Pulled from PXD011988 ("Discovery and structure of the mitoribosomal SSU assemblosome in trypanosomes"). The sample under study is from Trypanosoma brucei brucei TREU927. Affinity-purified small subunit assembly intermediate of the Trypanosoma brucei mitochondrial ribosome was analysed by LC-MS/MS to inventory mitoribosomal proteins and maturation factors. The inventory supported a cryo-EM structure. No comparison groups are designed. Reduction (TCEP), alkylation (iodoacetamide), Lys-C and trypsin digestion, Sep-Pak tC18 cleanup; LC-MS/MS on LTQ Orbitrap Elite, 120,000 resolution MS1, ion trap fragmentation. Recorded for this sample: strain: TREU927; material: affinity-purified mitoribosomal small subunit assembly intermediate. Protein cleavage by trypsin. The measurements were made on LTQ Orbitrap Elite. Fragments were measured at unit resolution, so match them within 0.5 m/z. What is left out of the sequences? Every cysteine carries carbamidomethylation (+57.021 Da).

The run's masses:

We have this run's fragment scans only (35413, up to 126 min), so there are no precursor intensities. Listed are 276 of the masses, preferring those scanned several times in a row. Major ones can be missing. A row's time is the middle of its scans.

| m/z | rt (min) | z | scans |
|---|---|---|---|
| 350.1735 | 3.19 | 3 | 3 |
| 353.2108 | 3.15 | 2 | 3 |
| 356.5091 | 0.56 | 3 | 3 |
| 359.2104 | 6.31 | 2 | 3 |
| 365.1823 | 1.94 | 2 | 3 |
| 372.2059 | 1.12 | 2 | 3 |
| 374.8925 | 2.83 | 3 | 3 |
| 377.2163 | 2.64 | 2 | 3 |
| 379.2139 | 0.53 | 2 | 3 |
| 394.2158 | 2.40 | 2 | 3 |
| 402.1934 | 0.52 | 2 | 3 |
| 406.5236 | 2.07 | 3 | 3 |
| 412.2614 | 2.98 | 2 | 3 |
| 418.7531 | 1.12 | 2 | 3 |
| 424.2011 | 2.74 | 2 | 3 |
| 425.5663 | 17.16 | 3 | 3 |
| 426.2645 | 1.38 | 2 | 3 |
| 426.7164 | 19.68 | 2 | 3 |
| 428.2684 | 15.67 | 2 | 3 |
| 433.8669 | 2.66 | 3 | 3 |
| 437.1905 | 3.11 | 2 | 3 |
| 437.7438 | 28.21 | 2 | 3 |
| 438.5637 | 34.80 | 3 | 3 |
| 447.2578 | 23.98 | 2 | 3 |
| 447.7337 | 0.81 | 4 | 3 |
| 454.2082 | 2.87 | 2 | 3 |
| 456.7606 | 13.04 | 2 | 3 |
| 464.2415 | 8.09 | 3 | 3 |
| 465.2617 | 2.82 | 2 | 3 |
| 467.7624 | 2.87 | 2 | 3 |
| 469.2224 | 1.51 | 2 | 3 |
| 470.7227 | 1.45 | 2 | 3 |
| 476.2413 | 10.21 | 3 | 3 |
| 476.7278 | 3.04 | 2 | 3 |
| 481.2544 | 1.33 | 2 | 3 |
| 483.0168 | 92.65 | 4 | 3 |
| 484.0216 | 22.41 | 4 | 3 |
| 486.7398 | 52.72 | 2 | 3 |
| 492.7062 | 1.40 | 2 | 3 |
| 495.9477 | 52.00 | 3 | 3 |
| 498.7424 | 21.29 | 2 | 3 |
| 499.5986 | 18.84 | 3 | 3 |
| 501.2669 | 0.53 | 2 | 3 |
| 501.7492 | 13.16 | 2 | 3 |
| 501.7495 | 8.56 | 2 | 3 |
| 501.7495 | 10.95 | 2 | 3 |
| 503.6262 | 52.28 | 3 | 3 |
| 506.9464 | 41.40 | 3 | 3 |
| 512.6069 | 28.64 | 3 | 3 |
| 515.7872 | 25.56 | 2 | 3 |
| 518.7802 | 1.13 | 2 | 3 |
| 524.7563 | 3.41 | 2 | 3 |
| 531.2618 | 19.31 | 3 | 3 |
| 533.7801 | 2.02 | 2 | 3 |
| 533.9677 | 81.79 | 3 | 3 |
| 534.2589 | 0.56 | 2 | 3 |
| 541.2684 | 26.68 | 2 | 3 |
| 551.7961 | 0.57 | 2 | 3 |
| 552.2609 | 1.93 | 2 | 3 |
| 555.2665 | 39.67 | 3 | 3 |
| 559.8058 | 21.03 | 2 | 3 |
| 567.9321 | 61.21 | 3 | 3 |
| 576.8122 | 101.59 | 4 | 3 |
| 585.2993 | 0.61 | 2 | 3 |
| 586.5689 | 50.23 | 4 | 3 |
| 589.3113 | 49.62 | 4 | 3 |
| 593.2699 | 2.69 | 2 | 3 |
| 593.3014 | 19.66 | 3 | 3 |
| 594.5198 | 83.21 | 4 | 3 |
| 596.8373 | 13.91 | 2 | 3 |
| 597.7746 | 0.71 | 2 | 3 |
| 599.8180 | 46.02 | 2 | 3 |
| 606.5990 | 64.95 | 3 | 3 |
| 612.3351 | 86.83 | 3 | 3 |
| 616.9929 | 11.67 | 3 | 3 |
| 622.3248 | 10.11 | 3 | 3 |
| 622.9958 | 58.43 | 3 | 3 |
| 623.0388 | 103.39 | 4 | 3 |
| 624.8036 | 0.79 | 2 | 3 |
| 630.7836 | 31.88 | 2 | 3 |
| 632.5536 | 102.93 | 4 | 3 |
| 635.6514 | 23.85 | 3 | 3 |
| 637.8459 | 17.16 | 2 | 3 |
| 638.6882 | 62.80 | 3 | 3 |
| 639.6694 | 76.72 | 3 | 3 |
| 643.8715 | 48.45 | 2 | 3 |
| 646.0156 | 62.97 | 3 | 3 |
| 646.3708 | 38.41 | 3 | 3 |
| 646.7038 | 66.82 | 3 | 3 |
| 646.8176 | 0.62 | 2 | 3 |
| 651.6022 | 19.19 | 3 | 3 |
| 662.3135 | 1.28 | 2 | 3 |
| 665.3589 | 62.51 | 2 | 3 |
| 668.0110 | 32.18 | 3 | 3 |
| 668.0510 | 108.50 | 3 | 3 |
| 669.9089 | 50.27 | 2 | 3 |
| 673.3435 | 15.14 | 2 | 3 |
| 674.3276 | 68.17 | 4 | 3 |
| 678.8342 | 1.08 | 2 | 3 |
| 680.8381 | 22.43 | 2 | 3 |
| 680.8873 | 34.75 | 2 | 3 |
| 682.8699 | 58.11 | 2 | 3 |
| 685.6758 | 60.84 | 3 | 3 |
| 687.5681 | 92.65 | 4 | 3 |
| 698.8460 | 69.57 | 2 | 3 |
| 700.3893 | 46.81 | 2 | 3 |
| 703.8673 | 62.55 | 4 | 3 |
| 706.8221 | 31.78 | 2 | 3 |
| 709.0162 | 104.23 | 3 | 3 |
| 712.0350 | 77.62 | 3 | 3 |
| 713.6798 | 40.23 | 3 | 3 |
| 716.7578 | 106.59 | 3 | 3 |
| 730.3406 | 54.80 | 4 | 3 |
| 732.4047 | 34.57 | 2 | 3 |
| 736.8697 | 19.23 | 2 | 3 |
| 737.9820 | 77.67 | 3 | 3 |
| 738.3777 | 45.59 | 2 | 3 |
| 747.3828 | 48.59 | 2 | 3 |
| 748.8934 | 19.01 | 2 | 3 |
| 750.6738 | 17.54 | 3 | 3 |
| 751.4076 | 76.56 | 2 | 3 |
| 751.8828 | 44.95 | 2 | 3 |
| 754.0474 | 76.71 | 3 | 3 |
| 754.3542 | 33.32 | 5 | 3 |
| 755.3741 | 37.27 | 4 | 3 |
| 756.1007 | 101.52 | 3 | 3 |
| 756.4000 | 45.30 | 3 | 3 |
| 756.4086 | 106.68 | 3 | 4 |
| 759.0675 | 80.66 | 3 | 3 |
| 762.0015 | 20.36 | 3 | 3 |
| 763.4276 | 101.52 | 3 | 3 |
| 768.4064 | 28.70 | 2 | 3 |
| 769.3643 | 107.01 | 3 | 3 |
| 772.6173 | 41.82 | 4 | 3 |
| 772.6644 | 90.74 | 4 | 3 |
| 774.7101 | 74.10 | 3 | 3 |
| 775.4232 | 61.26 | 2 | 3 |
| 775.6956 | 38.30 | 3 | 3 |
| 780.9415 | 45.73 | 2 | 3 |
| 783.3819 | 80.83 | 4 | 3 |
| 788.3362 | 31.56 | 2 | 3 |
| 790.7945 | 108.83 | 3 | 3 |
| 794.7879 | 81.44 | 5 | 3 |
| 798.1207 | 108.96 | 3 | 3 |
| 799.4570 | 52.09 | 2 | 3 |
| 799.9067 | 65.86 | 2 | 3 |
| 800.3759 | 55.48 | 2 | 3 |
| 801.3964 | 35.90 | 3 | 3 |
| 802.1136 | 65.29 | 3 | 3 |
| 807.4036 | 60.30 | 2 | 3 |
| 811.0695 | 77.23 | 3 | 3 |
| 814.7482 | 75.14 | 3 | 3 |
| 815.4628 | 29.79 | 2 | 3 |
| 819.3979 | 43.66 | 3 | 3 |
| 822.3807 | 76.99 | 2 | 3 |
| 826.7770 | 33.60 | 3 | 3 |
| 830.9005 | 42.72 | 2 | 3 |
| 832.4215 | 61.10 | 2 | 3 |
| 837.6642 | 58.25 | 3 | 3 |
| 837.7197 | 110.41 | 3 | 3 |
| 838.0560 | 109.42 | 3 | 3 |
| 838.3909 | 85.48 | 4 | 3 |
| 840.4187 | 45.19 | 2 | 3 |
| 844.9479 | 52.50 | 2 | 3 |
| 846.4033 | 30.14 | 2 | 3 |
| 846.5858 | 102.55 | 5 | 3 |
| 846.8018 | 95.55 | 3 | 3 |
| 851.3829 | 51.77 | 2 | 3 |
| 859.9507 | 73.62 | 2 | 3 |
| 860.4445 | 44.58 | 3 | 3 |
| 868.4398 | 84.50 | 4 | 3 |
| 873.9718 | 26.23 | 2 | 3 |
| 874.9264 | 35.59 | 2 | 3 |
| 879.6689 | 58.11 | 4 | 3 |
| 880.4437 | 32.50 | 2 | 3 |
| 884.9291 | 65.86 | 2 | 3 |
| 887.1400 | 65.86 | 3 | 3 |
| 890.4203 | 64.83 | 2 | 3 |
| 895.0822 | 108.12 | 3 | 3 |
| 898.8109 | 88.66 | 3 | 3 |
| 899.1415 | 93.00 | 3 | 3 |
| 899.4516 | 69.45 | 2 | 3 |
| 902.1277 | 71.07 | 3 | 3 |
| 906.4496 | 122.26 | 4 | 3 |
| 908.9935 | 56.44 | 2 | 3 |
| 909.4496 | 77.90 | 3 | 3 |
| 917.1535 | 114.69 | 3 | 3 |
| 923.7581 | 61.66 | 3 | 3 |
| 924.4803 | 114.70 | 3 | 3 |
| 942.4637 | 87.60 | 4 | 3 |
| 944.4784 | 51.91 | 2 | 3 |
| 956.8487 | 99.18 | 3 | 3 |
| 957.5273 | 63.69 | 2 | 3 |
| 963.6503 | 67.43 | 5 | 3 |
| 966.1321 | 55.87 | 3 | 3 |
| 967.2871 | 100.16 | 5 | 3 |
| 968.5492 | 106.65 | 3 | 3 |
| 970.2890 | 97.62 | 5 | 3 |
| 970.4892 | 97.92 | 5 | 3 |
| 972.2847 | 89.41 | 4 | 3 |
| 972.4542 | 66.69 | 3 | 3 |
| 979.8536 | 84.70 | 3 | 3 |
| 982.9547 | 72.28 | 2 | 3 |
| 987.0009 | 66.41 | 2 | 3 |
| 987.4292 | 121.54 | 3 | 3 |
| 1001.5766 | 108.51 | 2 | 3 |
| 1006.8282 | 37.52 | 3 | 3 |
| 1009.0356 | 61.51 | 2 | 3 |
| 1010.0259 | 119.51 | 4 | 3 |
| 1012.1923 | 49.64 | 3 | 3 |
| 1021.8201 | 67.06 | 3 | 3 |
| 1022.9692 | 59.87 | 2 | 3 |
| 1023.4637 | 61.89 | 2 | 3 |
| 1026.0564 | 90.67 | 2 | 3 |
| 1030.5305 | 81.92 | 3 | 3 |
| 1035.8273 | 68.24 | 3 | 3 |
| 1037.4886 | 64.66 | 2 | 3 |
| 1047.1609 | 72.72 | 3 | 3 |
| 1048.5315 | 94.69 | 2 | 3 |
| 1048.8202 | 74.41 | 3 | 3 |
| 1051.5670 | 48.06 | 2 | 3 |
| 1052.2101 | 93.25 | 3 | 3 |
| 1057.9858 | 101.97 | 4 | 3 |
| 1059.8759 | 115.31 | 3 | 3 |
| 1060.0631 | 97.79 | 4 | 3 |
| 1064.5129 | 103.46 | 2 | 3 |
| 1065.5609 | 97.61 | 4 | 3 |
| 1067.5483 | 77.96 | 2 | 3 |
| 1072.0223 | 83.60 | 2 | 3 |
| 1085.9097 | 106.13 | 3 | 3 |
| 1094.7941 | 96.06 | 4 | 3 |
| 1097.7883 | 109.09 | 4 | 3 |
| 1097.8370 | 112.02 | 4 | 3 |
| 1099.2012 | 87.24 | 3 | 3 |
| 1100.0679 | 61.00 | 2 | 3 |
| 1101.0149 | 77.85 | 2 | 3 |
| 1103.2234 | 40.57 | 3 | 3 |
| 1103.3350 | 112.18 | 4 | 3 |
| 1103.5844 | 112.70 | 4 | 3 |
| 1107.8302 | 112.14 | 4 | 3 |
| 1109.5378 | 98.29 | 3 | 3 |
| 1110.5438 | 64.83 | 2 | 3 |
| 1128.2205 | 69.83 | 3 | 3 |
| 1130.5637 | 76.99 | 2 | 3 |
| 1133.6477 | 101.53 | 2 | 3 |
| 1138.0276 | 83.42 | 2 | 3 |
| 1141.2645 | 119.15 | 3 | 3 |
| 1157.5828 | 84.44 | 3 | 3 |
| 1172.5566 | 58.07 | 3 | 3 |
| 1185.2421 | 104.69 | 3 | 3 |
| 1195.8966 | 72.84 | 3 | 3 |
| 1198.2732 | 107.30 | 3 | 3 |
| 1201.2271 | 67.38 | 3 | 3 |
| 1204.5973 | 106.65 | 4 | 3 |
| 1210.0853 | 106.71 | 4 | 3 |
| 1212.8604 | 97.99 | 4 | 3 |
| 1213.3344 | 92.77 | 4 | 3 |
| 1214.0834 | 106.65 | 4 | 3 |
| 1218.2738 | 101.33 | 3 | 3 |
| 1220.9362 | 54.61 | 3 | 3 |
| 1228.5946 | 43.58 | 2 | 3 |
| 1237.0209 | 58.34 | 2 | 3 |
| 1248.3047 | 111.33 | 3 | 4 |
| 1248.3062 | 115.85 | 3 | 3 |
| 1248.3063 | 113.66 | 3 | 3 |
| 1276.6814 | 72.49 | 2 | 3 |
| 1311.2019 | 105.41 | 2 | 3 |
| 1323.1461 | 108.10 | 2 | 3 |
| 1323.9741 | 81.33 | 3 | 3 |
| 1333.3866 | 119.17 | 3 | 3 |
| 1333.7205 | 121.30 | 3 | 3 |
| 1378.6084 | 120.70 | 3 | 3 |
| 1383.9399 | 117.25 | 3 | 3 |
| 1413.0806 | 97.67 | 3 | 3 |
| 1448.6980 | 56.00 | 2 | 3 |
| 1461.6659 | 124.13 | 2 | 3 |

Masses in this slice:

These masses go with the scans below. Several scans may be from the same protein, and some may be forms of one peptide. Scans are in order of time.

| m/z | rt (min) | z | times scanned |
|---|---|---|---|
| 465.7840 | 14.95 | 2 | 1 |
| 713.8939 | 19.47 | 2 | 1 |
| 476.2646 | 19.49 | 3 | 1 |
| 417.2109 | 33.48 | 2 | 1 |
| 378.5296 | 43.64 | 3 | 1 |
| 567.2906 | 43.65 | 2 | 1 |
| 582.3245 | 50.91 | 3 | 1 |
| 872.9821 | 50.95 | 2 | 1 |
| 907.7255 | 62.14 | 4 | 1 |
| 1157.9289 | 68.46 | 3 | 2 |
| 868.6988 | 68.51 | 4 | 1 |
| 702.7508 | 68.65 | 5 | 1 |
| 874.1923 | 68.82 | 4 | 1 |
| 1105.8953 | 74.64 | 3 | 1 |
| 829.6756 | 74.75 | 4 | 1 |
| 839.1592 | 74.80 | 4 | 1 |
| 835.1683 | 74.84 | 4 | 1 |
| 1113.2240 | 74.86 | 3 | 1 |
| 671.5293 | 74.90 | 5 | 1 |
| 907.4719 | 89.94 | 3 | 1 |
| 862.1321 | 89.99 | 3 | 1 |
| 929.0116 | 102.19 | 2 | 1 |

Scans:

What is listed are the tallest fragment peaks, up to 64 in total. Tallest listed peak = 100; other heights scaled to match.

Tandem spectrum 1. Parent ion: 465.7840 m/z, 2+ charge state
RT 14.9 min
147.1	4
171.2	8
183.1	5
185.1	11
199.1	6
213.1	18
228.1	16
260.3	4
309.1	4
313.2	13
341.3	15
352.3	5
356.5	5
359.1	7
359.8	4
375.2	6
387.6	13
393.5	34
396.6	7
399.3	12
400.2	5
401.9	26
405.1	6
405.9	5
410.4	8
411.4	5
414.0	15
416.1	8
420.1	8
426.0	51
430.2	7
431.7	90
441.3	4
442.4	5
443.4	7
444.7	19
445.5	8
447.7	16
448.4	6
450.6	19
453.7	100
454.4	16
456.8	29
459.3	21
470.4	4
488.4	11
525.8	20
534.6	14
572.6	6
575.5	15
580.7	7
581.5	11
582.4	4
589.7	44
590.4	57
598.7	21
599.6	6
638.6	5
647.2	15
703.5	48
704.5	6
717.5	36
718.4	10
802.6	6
Putative IDs:
  AGVIQTTLK [85%]
Labelled peaks: [(147.1, "y1"), (260.3, "y2"), (590.4, "y5"), (703.5, "y6"), (352.3, "y6++"), (802.6, "y7"), (401.9, "y7++"), (228.1, "b3"), (341.3, "b4"), (441.3, "a5"), (456.8, "parent-H2O++"), (704.5, "y6 13C")]

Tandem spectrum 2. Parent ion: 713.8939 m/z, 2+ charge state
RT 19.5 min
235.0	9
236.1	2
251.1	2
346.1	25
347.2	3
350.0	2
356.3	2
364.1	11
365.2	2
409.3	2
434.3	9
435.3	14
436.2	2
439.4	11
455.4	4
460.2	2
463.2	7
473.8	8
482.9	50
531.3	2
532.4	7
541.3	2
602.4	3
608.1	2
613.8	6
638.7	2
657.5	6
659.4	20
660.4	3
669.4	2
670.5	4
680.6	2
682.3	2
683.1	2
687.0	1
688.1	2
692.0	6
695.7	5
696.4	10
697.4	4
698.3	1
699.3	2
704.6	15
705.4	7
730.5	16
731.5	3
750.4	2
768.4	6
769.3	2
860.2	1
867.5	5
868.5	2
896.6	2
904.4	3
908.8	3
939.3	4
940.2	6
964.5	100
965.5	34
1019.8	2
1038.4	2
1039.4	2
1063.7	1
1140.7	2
Putative IDs:
  LSYVPHAGAATIAR [99%]
Labelled peaks: [(460.2, "y4"), (531.3, "y5"), (602.4, "y6"), (659.4, "y7"), (730.5, "y8"), (867.5, "y9"), (434.3, "y9++"), (964.5, "y10"), (482.9, "y10++"), (613.8, "y12++"), (657.5, "y13++"), (364.1, "b3"), (463.2, "b4"), (697.4, "b6"), (768.4, "b7"), (473.8, "y10-H2O++"), (346.1, "b3-H2O"), (750.4, "b7-H2O"), (435.3, "a4"), (704.6, "parent-H2O++"), (365.2, "b3 13C"), (660.4, "y7 13C"), (698.3, "b6 13C"), (731.5, "y8 13C"), (769.3, "b7 13C"), (965.5, "y10 13C")]

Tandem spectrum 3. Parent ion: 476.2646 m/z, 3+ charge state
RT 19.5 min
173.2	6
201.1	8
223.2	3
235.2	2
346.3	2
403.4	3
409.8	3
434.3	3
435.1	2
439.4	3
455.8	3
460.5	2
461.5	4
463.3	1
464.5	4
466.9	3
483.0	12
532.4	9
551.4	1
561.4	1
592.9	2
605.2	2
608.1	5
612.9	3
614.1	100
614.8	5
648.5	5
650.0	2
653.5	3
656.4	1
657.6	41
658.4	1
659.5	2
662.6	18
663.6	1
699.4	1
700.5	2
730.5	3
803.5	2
The same neutral mass as scan 2, at another charge and at about the same time. Recurring here: that scan's y8, y9++, y10++, y12++ and y13++.
Putative IDs:
  LSYVPHAGAATIAR [99%]
Labelled peaks: [(730.5, "y8"), (434.3, "y9++"), (483.0, "y10++"), (532.4, "y11++"), (614.1, "y12++"), (657.6, "y13++"), (201.1, "b2"), (648.5, "y13-H2O++"), (173.2, "a2")]

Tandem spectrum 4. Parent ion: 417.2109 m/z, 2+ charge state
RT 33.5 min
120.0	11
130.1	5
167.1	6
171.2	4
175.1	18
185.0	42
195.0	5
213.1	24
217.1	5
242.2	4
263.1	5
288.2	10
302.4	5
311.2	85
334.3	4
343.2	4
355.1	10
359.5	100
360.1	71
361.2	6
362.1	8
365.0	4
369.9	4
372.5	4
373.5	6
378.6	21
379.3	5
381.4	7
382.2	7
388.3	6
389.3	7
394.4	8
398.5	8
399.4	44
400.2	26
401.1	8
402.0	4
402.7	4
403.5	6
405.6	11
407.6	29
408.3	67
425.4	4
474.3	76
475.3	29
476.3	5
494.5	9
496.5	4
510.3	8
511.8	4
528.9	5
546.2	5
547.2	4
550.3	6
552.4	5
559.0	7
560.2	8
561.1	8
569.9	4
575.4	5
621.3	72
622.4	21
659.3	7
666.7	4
Putative IDs:
  DPFDALR [99%]
Labelled peaks: [(175.1, "y1"), (288.2, "y2"), (474.3, "y4"), (621.3, "y5"), (311.2, "y5++"), (213.1, "b2"), (360.1, "b3"), (546.2, "b5"), (659.3, "b6"), (195.0, "b2-H2O"), (185.0, "a2"), (408.3, "parent-H2O++"), (120.0, "imm F"), (361.2, "b3 13C"), (475.3, "y4 13C"), (622.4, "y5 13C")]

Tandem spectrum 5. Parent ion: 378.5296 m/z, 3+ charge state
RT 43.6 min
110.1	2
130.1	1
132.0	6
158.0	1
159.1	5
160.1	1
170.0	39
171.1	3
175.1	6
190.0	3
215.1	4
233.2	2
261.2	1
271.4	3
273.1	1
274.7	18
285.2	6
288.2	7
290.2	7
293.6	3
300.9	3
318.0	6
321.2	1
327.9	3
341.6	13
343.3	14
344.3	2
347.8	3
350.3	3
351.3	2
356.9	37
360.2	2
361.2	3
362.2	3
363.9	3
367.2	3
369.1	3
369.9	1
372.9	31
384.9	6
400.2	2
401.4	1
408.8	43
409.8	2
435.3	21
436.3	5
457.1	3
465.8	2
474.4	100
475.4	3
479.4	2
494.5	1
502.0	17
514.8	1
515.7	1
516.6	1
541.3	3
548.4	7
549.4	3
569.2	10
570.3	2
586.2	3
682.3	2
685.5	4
Putative IDs:
  WMMHIFIR [99%]
Labelled peaks: [(175.1, "y1"), (288.2, "y2"), (435.3, "y3"), (548.4, "y4"), (274.7, "y4++"), (685.5, "y5"), (343.3, "y5++"), (408.8, "y6++"), (474.4, "y7++"), (586.2, "b4"), (293.6, "b4++"), (350.3, "b5++"), (290.2, "a2"), (341.6, "b5-H2O++ or b5-NH3++"), (372.9, "parent-H2O+++"), (436.3, "y3 13C"), (549.4, "y4 13C")]

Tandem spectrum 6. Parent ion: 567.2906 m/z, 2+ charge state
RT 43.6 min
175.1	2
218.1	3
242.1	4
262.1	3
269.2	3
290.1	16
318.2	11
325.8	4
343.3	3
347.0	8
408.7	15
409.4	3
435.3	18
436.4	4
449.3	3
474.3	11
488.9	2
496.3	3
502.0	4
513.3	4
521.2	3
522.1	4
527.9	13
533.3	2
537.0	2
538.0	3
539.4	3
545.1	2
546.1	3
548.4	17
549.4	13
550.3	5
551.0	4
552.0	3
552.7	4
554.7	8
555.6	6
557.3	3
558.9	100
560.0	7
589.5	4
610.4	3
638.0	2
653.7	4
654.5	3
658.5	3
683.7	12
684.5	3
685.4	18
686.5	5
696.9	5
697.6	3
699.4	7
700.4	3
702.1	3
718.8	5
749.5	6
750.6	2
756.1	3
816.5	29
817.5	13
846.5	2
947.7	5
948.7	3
Same neutral mass as scan 5, in a different charge state and at about the same time. Recurring here: that scan's y1, y3, y4, y5, y5++, y6++ and y7++.
Putative IDs:
  WMMHIFIR [99%]
Labelled peaks: [(175.1, "y1"), (435.3, "y3"), (548.4, "y4"), (685.4, "y5"), (343.3, "y5++"), (816.5, "y6"), (408.7, "y6++"), (474.3, "y7++"), (318.2, "b2"), (449.3, "b3"), (699.4, "b5"), (846.5, "b6"), (290.1, "a2"), (436.4, "y3 13C"), (686.5, "y5 13C"), (700.4, "b5 13C"), (817.5, "y6 13C")]

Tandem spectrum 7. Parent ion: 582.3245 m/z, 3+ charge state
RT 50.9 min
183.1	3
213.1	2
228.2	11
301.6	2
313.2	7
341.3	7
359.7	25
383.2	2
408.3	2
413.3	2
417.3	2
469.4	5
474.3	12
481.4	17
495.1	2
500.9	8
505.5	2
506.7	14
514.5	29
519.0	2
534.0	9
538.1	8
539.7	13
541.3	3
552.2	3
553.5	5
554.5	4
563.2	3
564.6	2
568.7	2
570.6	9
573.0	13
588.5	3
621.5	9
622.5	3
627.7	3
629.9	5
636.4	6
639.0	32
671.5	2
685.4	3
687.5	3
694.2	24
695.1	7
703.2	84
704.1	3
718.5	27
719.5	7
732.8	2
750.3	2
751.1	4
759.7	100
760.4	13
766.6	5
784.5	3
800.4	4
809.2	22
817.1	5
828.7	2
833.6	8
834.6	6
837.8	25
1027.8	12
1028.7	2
Relative to scan 1, this peptide measures about 814.40 Da heavier. The peaks in common include that scan's b3. Moved by the same mass, divided by the ion's charge: scan 1's y6++ to 759.7 (y13++ here), y7++ to 809.2 (y14++ here).
Putative IDs:
  AGVIQTTLKDPFDALR [99%]
Labelled peaks: [(474.3, "y4"), (621.5, "y5"), (718.5, "y6"), (833.6, "y7"), (481.4, "y8++"), (538.1, "y9++"), (588.5, "y10++"), (639.0, "y11++"), (703.2, "y12++"), (759.7, "y13++"), (809.2, "y14++"), (837.8, "y15++"), (228.2, "b3"), (469.4, "b5"), (570.6, "b6"), (671.5, "b7"), (784.5, "b8"), (1027.8, "b10"), (514.5, "b10++"), (563.2, "b11++"), (766.6, "b8-H2O"), (694.2, "b13++ or y12-H2O++"), (622.5, "y5 13C"), (719.5, "y6 13C"), (1028.7, "b10 13C")]

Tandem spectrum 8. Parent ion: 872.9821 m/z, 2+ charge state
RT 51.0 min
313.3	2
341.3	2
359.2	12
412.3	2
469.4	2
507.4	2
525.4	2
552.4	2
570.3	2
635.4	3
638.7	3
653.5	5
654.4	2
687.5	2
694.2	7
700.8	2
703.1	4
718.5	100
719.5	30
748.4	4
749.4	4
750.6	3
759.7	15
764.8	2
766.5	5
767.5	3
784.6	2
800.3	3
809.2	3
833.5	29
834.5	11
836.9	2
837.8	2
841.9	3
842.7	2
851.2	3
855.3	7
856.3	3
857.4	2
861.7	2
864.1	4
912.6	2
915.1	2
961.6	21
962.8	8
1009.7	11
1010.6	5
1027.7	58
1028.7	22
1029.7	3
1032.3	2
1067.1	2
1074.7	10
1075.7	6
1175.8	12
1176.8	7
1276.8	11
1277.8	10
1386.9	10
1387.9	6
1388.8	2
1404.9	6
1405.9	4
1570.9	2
The same neutral mass as scan 7, at another charge and at about the same time. Recurring here: that scan's b6, b8, b10, y6, y7, y12++, y13++ and y14++.
Putative IDs:
  AGVIQTTLKDPFDALR [99%]
Labelled peaks: [(359.2, "y3"), (718.5, "y6"), (833.5, "y7"), (961.6, "y8"), (1074.7, "y9"), (1175.8, "y10"), (1276.8, "y11"), (1404.9, "y12"), (703.1, "y12++"), (759.7, "y13++"), (809.2, "y14++"), (469.4, "b5"), (570.3, "b6"), (784.6, "b8"), (912.6, "b9"), (1027.7, "b10"), (1386.9, "b13"), (1570.9, "b15"), (552.4, "b6-H2O"), (653.5, "b7-H2O"), (766.5, "b8-H2O"), (1009.7, "b10-H2O"), (313.3, "a4"), (864.1, "parent-H2O++"), (719.5, "y6 13C"), (834.5, "y7 13C"), (962.8, "y8 13C"), (1028.7, "b10 13C"), (1075.7, "y9 13C"), (1176.8, "y10 13C"), (1277.8, "y11 13C"), (1405.9, "y12 13C")]

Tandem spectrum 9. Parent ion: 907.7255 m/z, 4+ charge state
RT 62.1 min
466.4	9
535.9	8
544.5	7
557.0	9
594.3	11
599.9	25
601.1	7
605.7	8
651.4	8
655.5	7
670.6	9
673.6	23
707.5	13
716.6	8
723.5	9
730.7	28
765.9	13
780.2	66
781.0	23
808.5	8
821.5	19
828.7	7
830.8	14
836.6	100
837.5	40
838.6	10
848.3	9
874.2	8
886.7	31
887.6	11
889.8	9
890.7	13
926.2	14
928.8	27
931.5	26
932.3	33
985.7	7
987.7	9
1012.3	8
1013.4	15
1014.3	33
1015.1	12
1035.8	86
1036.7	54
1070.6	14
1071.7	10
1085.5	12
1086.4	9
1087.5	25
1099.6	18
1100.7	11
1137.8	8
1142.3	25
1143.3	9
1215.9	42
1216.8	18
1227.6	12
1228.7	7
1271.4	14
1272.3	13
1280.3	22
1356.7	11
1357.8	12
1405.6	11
Putative IDs:
  RIGPIGLEPHQFNVPAELGFVEQYDNLQYKR [99%]
Labelled peaks: [(466.4, "y3"), (821.5, "y6"), (1099.6, "y8"), (1227.6, "y9"), (1356.7, "y10"), (1035.8, "y17++"), (1085.5, "y18++"), (1142.3, "y19++"), (1215.9, "y20++"), (836.6, "b8"), (1070.6, "b10"), (535.9, "b10++"), (599.9, "b11++"), (673.6, "b12++"), (730.7, "b13++"), (780.2, "b14++"), (828.7, "b15++"), (928.8, "b17++"), (1087.5, "b20++"), (808.5, "a8"), (594.3, "y4 or b6"), (707.5, "y5 or b7"), (1012.3, "y25+++ or b27+++"), (837.5, "b8 13C"), (1071.7, "b10 13C"), (1100.7, "y8 13C"), (1228.7, "y9 13C"), (1357.8, "y10 13C")]

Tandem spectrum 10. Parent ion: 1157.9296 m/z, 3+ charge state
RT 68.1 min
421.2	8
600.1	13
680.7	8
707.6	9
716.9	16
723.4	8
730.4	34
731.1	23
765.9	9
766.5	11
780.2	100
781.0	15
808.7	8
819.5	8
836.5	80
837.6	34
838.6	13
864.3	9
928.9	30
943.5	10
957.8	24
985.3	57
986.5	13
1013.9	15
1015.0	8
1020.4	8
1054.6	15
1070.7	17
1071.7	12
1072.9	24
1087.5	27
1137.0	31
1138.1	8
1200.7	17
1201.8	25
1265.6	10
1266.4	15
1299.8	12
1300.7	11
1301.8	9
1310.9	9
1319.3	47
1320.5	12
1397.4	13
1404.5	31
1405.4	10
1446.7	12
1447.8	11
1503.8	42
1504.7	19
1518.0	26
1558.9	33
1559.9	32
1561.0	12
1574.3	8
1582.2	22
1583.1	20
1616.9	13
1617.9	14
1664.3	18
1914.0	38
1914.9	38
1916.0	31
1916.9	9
Against scan 9, this peptide measures about 156.11 Da lighter. Recurring here: scan 9's b8, b10, b11++, b13++, b14++, b17++ and b20++. Shifted by that mass, divided by the ion's charge: scan 9's y8 to 943.5 (y7 here), y10 to 1200.7 (y9 here), y17++ to 957.8 (y16++ here).
Putative IDs:
  RIGPIGLEPHQFNVPAELGFVEQYDNLQYK [99%]
Labelled peaks: [(943.5, "y7"), (1200.7, "y9"), (1299.8, "y10"), (1446.7, "y11"), (1503.8, "y12"), (1616.9, "y13"), (1914.0, "y16"), (957.8, "y16++"), (1201.8, "y20++"), (707.6, "b7"), (836.5, "b8"), (1070.7, "b10"), (600.1, "b11++"), (730.4, "b13++"), (1558.9, "b14"), (780.2, "b14++"), (864.3, "b16++"), (928.9, "b17++"), (985.3, "b18++"), (1013.9, "b19++"), (1087.5, "b20++"), (1137.0, "b21++"), (1265.6, "b23++"), (1404.5, "b25++"), (1518.0, "b27++"), (1582.2, "b28++"), (421.2, "y3-NH3"), (1054.6, "y8-NH3"), (819.5, "b8-NH3 or b15-H2O++"), (837.6, "b8 13C"), (1300.7, "y10 13C"), (1447.8, "y11 13C"), (1504.7, "y12 13C"), (1559.9, "b14 13C"), (1617.9, "y13 13C"), (1914.9, "y16 13C")]

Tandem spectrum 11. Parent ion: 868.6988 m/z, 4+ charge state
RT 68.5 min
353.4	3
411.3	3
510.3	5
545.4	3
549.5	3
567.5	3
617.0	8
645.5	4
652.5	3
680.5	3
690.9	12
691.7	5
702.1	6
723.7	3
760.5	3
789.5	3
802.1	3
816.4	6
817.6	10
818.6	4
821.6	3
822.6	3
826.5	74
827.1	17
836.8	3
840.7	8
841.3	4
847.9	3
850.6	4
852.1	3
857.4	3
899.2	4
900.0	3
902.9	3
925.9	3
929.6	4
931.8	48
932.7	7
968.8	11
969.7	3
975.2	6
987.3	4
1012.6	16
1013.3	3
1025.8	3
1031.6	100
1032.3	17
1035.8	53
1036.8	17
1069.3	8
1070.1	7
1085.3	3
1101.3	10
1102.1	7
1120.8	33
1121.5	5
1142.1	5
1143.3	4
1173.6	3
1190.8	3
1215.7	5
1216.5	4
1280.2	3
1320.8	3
Against scan 9, this peptide measures about 156.11 Da lighter. Recurring here: scan 9's y6, y17++, y19++ and y20++. Shifted by that mass, divided by the ion's charge: scan 9's b8 to 680.5 (b7 here), b17++ to 850.6 (b16++ here).
Putative IDs:
  IGPIGLEPHQFNVPAELGFVEQYDNLQYKR [90%]
Labelled peaks: [(821.6, "y6"), (1035.8, "y17++"), (690.9, "y17+++"), (1142.1, "y19++"), (1215.7, "y20++"), (931.8, "y23+++"), (1012.6, "y25+++"), (1031.6, "y26+++"), (1069.3, "y27+++"), (1101.3, "y28+++"), (680.5, "b7"), (850.6, "b16++"), (968.8, "y24-H2O+++ or y24-NH3+++")]

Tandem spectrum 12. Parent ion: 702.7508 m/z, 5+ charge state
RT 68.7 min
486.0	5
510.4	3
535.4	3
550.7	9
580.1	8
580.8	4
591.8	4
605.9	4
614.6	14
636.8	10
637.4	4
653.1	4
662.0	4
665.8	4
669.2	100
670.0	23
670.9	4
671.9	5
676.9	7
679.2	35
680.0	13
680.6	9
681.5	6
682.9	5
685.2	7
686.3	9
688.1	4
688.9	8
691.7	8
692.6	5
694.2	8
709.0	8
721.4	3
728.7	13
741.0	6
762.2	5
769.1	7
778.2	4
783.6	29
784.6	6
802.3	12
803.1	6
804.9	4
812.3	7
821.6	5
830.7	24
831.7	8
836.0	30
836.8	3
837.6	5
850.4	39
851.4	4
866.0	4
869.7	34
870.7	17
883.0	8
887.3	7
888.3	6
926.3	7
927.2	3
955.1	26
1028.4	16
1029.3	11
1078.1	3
Putative IDs: not identified

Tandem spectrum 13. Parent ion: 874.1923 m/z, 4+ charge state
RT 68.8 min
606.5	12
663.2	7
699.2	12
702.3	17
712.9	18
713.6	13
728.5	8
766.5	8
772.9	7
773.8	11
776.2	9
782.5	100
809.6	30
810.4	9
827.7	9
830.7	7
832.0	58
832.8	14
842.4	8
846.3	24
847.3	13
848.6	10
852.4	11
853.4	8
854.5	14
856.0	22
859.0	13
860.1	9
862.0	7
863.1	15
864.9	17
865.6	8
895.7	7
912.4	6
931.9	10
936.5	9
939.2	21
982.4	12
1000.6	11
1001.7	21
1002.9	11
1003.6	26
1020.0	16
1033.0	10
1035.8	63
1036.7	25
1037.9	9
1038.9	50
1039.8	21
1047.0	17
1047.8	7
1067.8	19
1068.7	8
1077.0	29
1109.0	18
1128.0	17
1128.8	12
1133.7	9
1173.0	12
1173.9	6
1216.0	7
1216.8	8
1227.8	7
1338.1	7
Putative IDs:
  IGPIGLEPHQFNVPAELGFVEQYDNLQYKR with a sodium ion in place of a proton (+21.982 Da); the site is not settled [40%]
Labelled peaks: [(1227.8, "y9"), (728.5, "y11++"), (830.7, "y13++"), (1035.8, "y17++"), (1216.0, "y20++"), (1038.9, "y26+++"), (702.3, "b7"), (606.5, "b11++"), (663.2, "b12++"), (712.9, "b13++"), (1020.0, "b19++"), (936.5, "y7 or b9")]

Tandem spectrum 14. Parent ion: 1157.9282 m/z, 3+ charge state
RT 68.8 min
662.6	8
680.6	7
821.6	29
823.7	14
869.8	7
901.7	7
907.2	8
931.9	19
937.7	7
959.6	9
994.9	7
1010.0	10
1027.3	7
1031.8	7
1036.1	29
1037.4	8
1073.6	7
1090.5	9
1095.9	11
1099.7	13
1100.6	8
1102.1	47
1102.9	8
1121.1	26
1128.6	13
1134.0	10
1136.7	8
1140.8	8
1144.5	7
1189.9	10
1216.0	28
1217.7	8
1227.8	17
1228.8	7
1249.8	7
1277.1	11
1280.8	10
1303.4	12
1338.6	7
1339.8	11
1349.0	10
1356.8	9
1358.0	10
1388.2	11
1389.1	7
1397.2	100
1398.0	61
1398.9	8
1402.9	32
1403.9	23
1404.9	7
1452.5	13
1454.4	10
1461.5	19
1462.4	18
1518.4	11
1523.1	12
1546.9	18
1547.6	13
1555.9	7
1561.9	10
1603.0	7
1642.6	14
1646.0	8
The same neutral mass as scan 11, at another charge and at about the same time. The peaks in common include scan 11's b7, y6, y20++ and y23+++.
Putative IDs:
  IGPIGLEPHQFNVPAELGFVEQYDNLQYKR [90%]
Labelled peaks: [(821.6, "y6"), (1099.7, "y8"), (1227.8, "y9"), (1356.8, "y10"), (1216.0, "y20++"), (1397.2, "y23++"), (931.9, "y23+++"), (1461.5, "y24++"), (680.6, "b7"), (1189.9, "b11"), (1402.9, "b13"), (907.2, "b17++"), (1452.5, "y24-H2O++"), (1642.6, "y28-H2O++"), (1100.6, "y8 13C"), (1228.8, "y9 13C"), (1403.9, "b13 13C")]

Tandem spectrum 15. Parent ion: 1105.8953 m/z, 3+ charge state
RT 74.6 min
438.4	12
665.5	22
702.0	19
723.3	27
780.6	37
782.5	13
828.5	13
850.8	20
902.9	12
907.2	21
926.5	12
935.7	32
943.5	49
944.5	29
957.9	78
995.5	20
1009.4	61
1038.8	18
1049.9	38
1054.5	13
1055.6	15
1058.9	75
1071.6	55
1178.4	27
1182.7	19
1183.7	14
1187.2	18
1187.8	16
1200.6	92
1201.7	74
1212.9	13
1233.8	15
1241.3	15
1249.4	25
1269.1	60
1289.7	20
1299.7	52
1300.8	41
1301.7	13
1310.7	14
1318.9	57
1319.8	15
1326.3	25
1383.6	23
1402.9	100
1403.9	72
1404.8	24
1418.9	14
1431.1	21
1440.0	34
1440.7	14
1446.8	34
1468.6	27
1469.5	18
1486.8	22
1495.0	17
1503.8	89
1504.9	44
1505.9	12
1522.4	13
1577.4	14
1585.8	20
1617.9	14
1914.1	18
Compared with scan 14, this peptide measures about 156.10 Da lighter. Shared peaks include that scan's b13 and b17++. Shifted by that mass, divided by the ion's charge: that scan's y6 to 665.5 (y5 here), y8 to 943.5 (y7 here), y9 to 1071.6 (y8 here), y10 to 1200.6 (y9 here), y23++ to 1318.9 (y22++ here).
Putative IDs:
  IGPIGLEPHQFNVPAELGFVEQYDNLQYK [99%]
Labelled peaks: [(665.5, "y5"), (780.6, "y6"), (943.5, "y7"), (1071.6, "y8"), (1200.6, "y9"), (1299.7, "y10"), (1446.8, "y11"), (1503.8, "y12"), (1914.1, "y16"), (957.9, "y16++"), (1318.9, "y22++"), (1468.6, "y25++"), (1402.9, "b13"), (702.0, "b13++"), (850.8, "b16++"), (907.2, "b17++"), (935.7, "b18++"), (1009.4, "b19++"), (1058.9, "b20++"), (1187.2, "b22++"), (1269.1, "b23++"), (1326.3, "b24++"), (1054.5, "y8-NH3"), (1182.7, "y9-H2O"), (1486.8, "y12-NH3"), (1178.4, "b22-H2O++"), (1495.0, "b27-H2O++"), (438.4, "y3 or b5"), (926.5, "y7-NH3 or b18-H2O++"), (1383.6, "y23++ or b25++"), (1440.0, "b26++ or y24++"), (944.5, "y7 13C"), (1300.8, "y10 13C"), (1403.9, "b13 13C"), (1504.9, "y12 13C")]

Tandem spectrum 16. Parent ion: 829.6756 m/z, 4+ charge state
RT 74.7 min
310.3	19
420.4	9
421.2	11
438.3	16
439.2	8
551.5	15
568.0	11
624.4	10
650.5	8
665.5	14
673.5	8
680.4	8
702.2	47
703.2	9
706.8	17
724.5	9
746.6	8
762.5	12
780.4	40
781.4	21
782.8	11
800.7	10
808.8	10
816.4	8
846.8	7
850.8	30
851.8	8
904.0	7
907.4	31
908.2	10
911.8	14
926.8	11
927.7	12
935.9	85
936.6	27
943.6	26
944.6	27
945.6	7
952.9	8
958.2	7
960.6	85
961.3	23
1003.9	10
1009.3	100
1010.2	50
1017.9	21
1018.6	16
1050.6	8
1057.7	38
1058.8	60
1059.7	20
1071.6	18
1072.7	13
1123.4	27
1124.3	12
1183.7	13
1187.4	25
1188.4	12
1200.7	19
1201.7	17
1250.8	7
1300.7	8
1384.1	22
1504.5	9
Same neutral mass as scan 15, in a different charge state and at about the same time. Recurring here: that scan's b19++, b20++, b22++, y5, y6, y7, y8 and y9.
Putative IDs:
  IGPIGLEPHQFNVPAELGFVEQYDNLQYK [99%]
Labelled peaks: [(310.3, "y2"), (665.5, "y5"), (780.4, "y6"), (943.6, "y7"), (1071.6, "y8"), (1200.7, "y9"), (650.5, "y10++"), (960.6, "y24+++"), (680.4, "b7"), (702.2, "b13++"), (850.8, "b16++"), (907.4, "b17++"), (935.9, "b18++"), (1009.3, "b19++"), (1058.8, "b20++"), (1123.4, "b21++"), (1187.4, "b22++"), (762.5, "y6-H2O"), (1183.7, "y9-NH3"), (926.8, "b18-H2O++"), (420.4, "b5-H2O or y3-H2O"), (438.3, "y3 or b5"), (551.5, "b6 or y4"), (781.4, "y6 13C"), (1072.7, "y8 13C")]

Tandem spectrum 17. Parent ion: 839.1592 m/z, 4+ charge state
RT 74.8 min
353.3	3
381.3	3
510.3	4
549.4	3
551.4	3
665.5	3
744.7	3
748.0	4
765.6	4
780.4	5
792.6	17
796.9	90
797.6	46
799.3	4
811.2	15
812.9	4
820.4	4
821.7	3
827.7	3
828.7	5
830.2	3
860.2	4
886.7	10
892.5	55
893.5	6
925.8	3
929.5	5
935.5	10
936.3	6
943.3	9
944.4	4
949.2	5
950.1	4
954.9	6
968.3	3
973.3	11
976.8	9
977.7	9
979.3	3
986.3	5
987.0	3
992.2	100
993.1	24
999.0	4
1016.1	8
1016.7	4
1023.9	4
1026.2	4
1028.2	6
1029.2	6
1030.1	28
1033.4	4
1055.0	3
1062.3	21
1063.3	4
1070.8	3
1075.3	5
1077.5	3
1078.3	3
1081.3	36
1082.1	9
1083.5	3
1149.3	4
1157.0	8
Relative to scan 16, the neutral mass is about 37.93 Da heavier. Recurring here: that scan's y6 and y7. Moved by the same mass, divided by the ion's charge: scan 16's b19++ to 1028.2.
Putative IDs:
  IGPIGLEPHQFNVPAELGFVEQYDNLQYK + a calcium ion in place of two protons (+37.947 Da) (site open) [90%]
Labelled peaks: [(780.4, "y6"), (943.3, "y7"), (892.5, "y14++"), (976.8, "y16++"), (1026.2, "y17++"), (1157.0, "y19++"), (935.5, "y23+++"), (992.2, "y25+++"), (1062.3, "y27+++"), (1081.3, "y28+++"), (381.3, "b4"), (1028.2, "b19++"), (944.4, "y7 13C")]

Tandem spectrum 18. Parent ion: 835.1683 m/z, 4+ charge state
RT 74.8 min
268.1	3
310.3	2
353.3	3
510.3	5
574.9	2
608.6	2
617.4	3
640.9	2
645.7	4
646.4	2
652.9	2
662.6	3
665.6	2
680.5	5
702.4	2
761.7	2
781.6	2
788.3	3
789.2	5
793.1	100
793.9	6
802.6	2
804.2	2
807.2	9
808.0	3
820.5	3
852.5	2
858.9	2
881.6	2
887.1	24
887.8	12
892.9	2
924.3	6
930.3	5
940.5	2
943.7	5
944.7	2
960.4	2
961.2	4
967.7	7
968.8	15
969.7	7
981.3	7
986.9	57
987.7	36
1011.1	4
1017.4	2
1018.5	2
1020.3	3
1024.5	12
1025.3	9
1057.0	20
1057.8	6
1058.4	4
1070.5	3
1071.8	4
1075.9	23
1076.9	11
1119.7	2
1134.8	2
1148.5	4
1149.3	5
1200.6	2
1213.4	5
Putative IDs:
  IGPIGLEPHQFNVPAELGFVEQYDNLQYK plus a sodium ion in place of a proton (+21.982 Da), site not determined [40%]
Labelled peaks: [(310.3, "y2"), (1200.6, "y9"), (968.8, "y16++"), (887.1, "y22+++"), (986.9, "y25+++"), (1075.9, "y28+++"), (268.1, "b3"), (680.5, "b7"), (1024.5, "b10-H2O or y26+++")]

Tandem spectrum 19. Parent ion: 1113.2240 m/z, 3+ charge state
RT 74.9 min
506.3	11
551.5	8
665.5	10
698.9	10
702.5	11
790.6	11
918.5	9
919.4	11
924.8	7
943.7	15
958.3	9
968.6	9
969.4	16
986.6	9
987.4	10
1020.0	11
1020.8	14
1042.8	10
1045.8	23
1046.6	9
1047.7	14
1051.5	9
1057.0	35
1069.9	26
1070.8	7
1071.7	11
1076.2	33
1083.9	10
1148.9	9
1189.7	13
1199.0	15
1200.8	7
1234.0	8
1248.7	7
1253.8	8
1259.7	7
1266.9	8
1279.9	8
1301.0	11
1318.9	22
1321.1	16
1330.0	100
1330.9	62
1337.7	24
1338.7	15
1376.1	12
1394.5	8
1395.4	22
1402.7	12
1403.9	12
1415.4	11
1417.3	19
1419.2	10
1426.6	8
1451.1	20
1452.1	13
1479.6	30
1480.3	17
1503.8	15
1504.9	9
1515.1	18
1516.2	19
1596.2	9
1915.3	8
Compared with scan 16, this peptide measures about 21.98 Da heavier. The peaks in common include scan 16's y5, y7, y8 and y9. Moved by the same mass, divided by the ion's charge: scan 16's b17++ to 918.5, b19++ to 1020.0.
Putative IDs:
  IGPIGLEPHQFNVPAELGFVEQYDNLQYK with a sodium ion in place of a proton (+21.982 Da); the site is not settled [90%]
Labelled peaks: [(665.5, "y5"), (943.7, "y7"), (1071.7, "y8"), (1200.8, "y9"), (1503.8, "y12"), (968.6, "y16++"), (1148.9, "y19++"), (1330.0, "y22++"), (1479.6, "y25++"), (986.6, "y25+++"), (1042.8, "b10"), (1189.7, "b11"), (1402.7, "b13"), (918.5, "b17++"), (1020.0, "b19++"), (1279.9, "b23++"), (1515.1, "b27++"), (1596.2, "b28++"), (1069.9, "b20++ or y28-H2O+++"), (1394.5, "b25++ or y23++"), (1451.1, "y24++ or b26++"), (1403.9, "b13 13C"), (1504.9, "y12 13C")]

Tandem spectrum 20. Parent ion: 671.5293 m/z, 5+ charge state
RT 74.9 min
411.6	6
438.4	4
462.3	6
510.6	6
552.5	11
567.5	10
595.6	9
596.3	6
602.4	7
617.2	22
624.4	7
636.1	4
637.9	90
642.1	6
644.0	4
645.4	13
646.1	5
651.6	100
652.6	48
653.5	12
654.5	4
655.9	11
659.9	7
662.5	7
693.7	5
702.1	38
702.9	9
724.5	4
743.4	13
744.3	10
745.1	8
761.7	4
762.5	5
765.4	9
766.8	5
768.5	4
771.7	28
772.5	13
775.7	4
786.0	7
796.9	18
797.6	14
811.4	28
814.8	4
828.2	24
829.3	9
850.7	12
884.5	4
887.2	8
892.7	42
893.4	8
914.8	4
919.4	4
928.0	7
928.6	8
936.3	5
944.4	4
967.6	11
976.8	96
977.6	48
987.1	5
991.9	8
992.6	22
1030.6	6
Putative IDs:
  IGPIGLEPHQFNVPAELGFVEQYDNLQYK + a calcium ion in place of two protons (+37.947 Da) (site open) [40%]
Labelled peaks: [(892.7, "y14++"), (928.0, "y15++"), (976.8, "y16++"), (595.6, "b11++"), (702.1, "b13++"), (786.0, "b15++"), (850.7, "b16++")]

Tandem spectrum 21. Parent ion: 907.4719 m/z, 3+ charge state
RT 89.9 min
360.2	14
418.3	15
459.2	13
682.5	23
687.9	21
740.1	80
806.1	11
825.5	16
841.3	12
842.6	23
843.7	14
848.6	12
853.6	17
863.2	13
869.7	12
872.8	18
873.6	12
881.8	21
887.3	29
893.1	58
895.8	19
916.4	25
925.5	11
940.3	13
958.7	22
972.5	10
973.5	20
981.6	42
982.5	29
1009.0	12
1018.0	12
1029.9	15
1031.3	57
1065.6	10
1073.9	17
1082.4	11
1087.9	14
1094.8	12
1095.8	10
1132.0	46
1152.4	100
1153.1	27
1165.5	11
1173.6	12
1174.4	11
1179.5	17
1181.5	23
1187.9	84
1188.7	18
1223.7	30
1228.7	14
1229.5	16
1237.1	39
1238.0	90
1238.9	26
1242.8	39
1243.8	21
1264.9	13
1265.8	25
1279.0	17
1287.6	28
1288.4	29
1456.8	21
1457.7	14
Putative IDs:
  NMNVVQRPCIEDGLLSLVLEAVTK and a sodium ion in place of a proton (+21.982 Da), position not fixed by the fragments [90%]
Labelled peaks: [(418.3, "y4"), (1242.8, "y12"), (940.3, "y17++"), (1018.0, "y18++"), (1132.0, "y20++"), (1181.5, "y21++"), (1238.0, "y22++"), (869.7, "y23+++"), (360.2, "b3"), (459.2, "b4"), (842.6, "b7"), (740.1, "b12++"), (881.8, "b15++"), (981.6, "b17++"), (1031.3, "b18++"), (1087.9, "b19++"), (1152.4, "b20++"), (1187.9, "b21++"), (1237.1, "b22++"), (1287.6, "b23++"), (1082.4, "y19++ or b9-NH3"), (843.7, "b7 13C"), (1243.8, "y12 13C")]

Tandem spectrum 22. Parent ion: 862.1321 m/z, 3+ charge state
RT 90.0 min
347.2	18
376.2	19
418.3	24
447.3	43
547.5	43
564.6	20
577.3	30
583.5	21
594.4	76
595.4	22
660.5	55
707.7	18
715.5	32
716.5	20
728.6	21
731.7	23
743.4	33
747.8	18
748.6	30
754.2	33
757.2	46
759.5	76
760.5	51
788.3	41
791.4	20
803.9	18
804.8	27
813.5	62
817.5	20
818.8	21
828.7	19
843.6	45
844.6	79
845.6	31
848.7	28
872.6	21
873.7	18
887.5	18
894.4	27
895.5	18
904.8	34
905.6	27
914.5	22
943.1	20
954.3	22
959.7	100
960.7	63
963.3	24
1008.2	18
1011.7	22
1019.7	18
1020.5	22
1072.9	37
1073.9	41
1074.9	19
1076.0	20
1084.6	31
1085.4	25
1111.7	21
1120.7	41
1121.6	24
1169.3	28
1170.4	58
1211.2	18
Against scan 21, this peptide measures about 136.02 Da lighter. The peaks in common include that scan's y4. Shifted by that mass, divided by the ion's charge: that scan's b15++ to 813.5 (b14++ here), b18++ to 963.3 (b17++ here), b19++ to 1019.7 (b18++ here), b20++ to 1084.6 (b19++ here), b22++ to 1169.3 (b21++ here).
Putative IDs:
  MNVVQRPCIEDGLLSLVLEAVTK [99%]
Labelled peaks: [(347.2, "y3"), (418.3, "y4"), (547.5, "y5"), (660.5, "y6"), (759.5, "y7"), (872.6, "y8"), (959.7, "y9"), (1072.9, "y10"), (1120.7, "y20++"), (1170.4, "y21++"), (818.8, "y22+++"), (728.6, "b6"), (757.2, "b13++"), (813.5, "b14++"), (963.3, "b17++"), (1019.7, "b18++"), (1084.6, "b19++"), (1169.3, "b21++"), (954.3, "b17-H2O++"), (960.7, "y9 13C")]

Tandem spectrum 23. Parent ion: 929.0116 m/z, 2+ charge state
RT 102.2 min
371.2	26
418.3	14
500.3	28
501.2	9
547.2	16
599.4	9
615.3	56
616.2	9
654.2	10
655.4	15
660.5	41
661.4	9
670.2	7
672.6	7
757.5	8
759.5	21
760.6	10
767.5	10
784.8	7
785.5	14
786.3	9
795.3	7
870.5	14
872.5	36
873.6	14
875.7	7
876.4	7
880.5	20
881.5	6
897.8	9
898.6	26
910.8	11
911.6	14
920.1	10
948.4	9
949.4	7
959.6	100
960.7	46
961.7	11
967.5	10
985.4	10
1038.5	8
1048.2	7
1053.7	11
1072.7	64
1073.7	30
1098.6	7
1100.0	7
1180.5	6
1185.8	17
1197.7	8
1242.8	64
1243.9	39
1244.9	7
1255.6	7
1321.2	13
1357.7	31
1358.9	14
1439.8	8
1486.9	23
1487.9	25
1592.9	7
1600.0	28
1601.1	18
Compared with scan 22, this peptide measures about 727.37 Da lighter. The peaks in common include that scan's y4, y5, y6, y7, y8, y9 and y10.
Putative IDs:
  PCIEDGLLSLVLEAVTK [90%]
Labelled peaks: [(418.3, "y4"), (547.2, "y5"), (660.5, "y6"), (759.5, "y7"), (872.5, "y8"), (959.6, "y9"), (1072.7, "y10"), (1185.8, "y11"), (1242.8, "y12"), (1357.7, "y13"), (1486.9, "y14"), (1600.0, "y15"), (371.2, "b3"), (500.3, "b4"), (615.3, "b5"), (785.5, "b7"), (985.4, "b9"), (1098.6, "b10"), (1197.7, "b11"), (1439.8, "b13"), (654.2, "b6-H2O"), (767.5, "b7-H2O"), (967.5, "b9-H2O"), (1592.9, "b15-NH3"), (870.5, "a8"), (880.5, "y16++ or b8-H2O"), (920.1, "parent-H2O++"), (501.2, "b4 13C"), (616.2, "b5 13C"), (661.4, "y6 13C"), (760.6, "y7 13C"), (873.6, "y8 13C"), (960.7, "y9 13C"), (1073.7, "y10 13C"), (1243.9, "y12 13C"), (1358.9, "y13 13C"), (1487.9, "y14 13C"), (1601.1, "y15 13C")]

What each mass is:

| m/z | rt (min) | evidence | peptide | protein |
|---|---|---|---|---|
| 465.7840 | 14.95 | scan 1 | AGVIQTTLK | Uncharacterized protein (Q387C7) |
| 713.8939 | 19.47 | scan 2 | LSYVPHAGAATIAR | Uncharacterized protein (Q387C7) |
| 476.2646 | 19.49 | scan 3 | LSYVPHAGAATIAR | Uncharacterized protein (Q387C7) |
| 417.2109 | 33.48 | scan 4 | DPFDALR | Uncharacterized protein (Q387C7) |
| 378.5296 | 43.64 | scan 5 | WMMHIFIR | Uncharacterized protein (Q387C7) |
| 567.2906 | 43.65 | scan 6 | WMMHIFIR | Uncharacterized protein (Q387C7) |
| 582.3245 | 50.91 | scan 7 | AGVIQTTLKDPFDALR | Uncharacterized protein (Q387C7) |
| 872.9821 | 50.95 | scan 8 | AGVIQTTLKDPFDALR | Uncharacterized protein (Q387C7) |
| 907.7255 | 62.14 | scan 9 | RIGPIGLEPHQFNVPAELGFVEQYDNLQYKR | Uncharacterized protein (Q387C7) |
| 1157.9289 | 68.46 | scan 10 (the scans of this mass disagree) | RIGPIGLEPHQFNVPAELGFVEQYDNLQYK | Uncharacterized protein (Q387C7) |
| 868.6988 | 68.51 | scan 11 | IGPIGLEPHQFNVPAELGFVEQYDNLQYKR | Uncharacterized protein (Q387C7) |
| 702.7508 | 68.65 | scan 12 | unknown | - |
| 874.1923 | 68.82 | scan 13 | IGPIGLEPHQFNVPAELGFVEQYDNLQYKR, carrying a sodium ion in place of a proton (+21.982 Da) at an undetermined site (only a guess) | Uncharacterized protein (Q387C7), if the peptide is right |
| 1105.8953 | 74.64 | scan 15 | IGPIGLEPHQFNVPAELGFVEQYDNLQYK | Uncharacterized protein (Q387C7) |
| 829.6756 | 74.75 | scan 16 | IGPIGLEPHQFNVPAELGFVEQYDNLQYK | Uncharacterized protein (Q387C7) |
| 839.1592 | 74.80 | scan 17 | IGPIGLEPHQFNVPAELGFVEQYDNLQYK with a calcium ion in place of two protons (+37.947 Da); the site is not settled | Uncharacterized protein (Q387C7) |
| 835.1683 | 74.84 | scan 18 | IGPIGLEPHQFNVPAELGFVEQYDNLQYK and a sodium ion in place of a proton (+21.982 Da), position not fixed by the fragments (only a guess) | Uncharacterized protein (Q387C7), if the peptide is right |
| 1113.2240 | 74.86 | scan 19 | IGPIGLEPHQFNVPAELGFVEQYDNLQYK plus a sodium ion in place of a proton (+21.982 Da), site not determined | Uncharacterized protein (Q387C7) |
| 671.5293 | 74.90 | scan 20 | IGPIGLEPHQFNVPAELGFVEQYDNLQYK with a calcium ion in place of two protons (+37.947 Da); the site is not settled (only a guess) | Uncharacterized protein (Q387C7), if the peptide is right |
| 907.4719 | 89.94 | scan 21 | NMNVVQRPCIEDGLLSLVLEAVTK with a sodium ion in place of a proton (+21.982 Da); the site is not settled | Uncharacterized protein (Q387C7) |
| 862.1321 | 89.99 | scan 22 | MNVVQRPCIEDGLLSLVLEAVTK | Uncharacterized protein (Q387C7) |
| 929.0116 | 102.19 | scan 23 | PCIEDGLLSLVLEAVTK | Uncharacterized protein (Q387C7) |

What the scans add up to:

- Scans 1, 2, 3, 4, 5, 6, 7, 8, 9, 10, 11, 14, 15, 16, 17, 19, 21, 22 and 23: 12 peptides of Uncharacterized protein (Tb11.47.0024, Q387C7). These scans cover residues 584-607, 615-652 and 657-687 of its 874 residues. Scans 13, 18 and 20 may belong here too.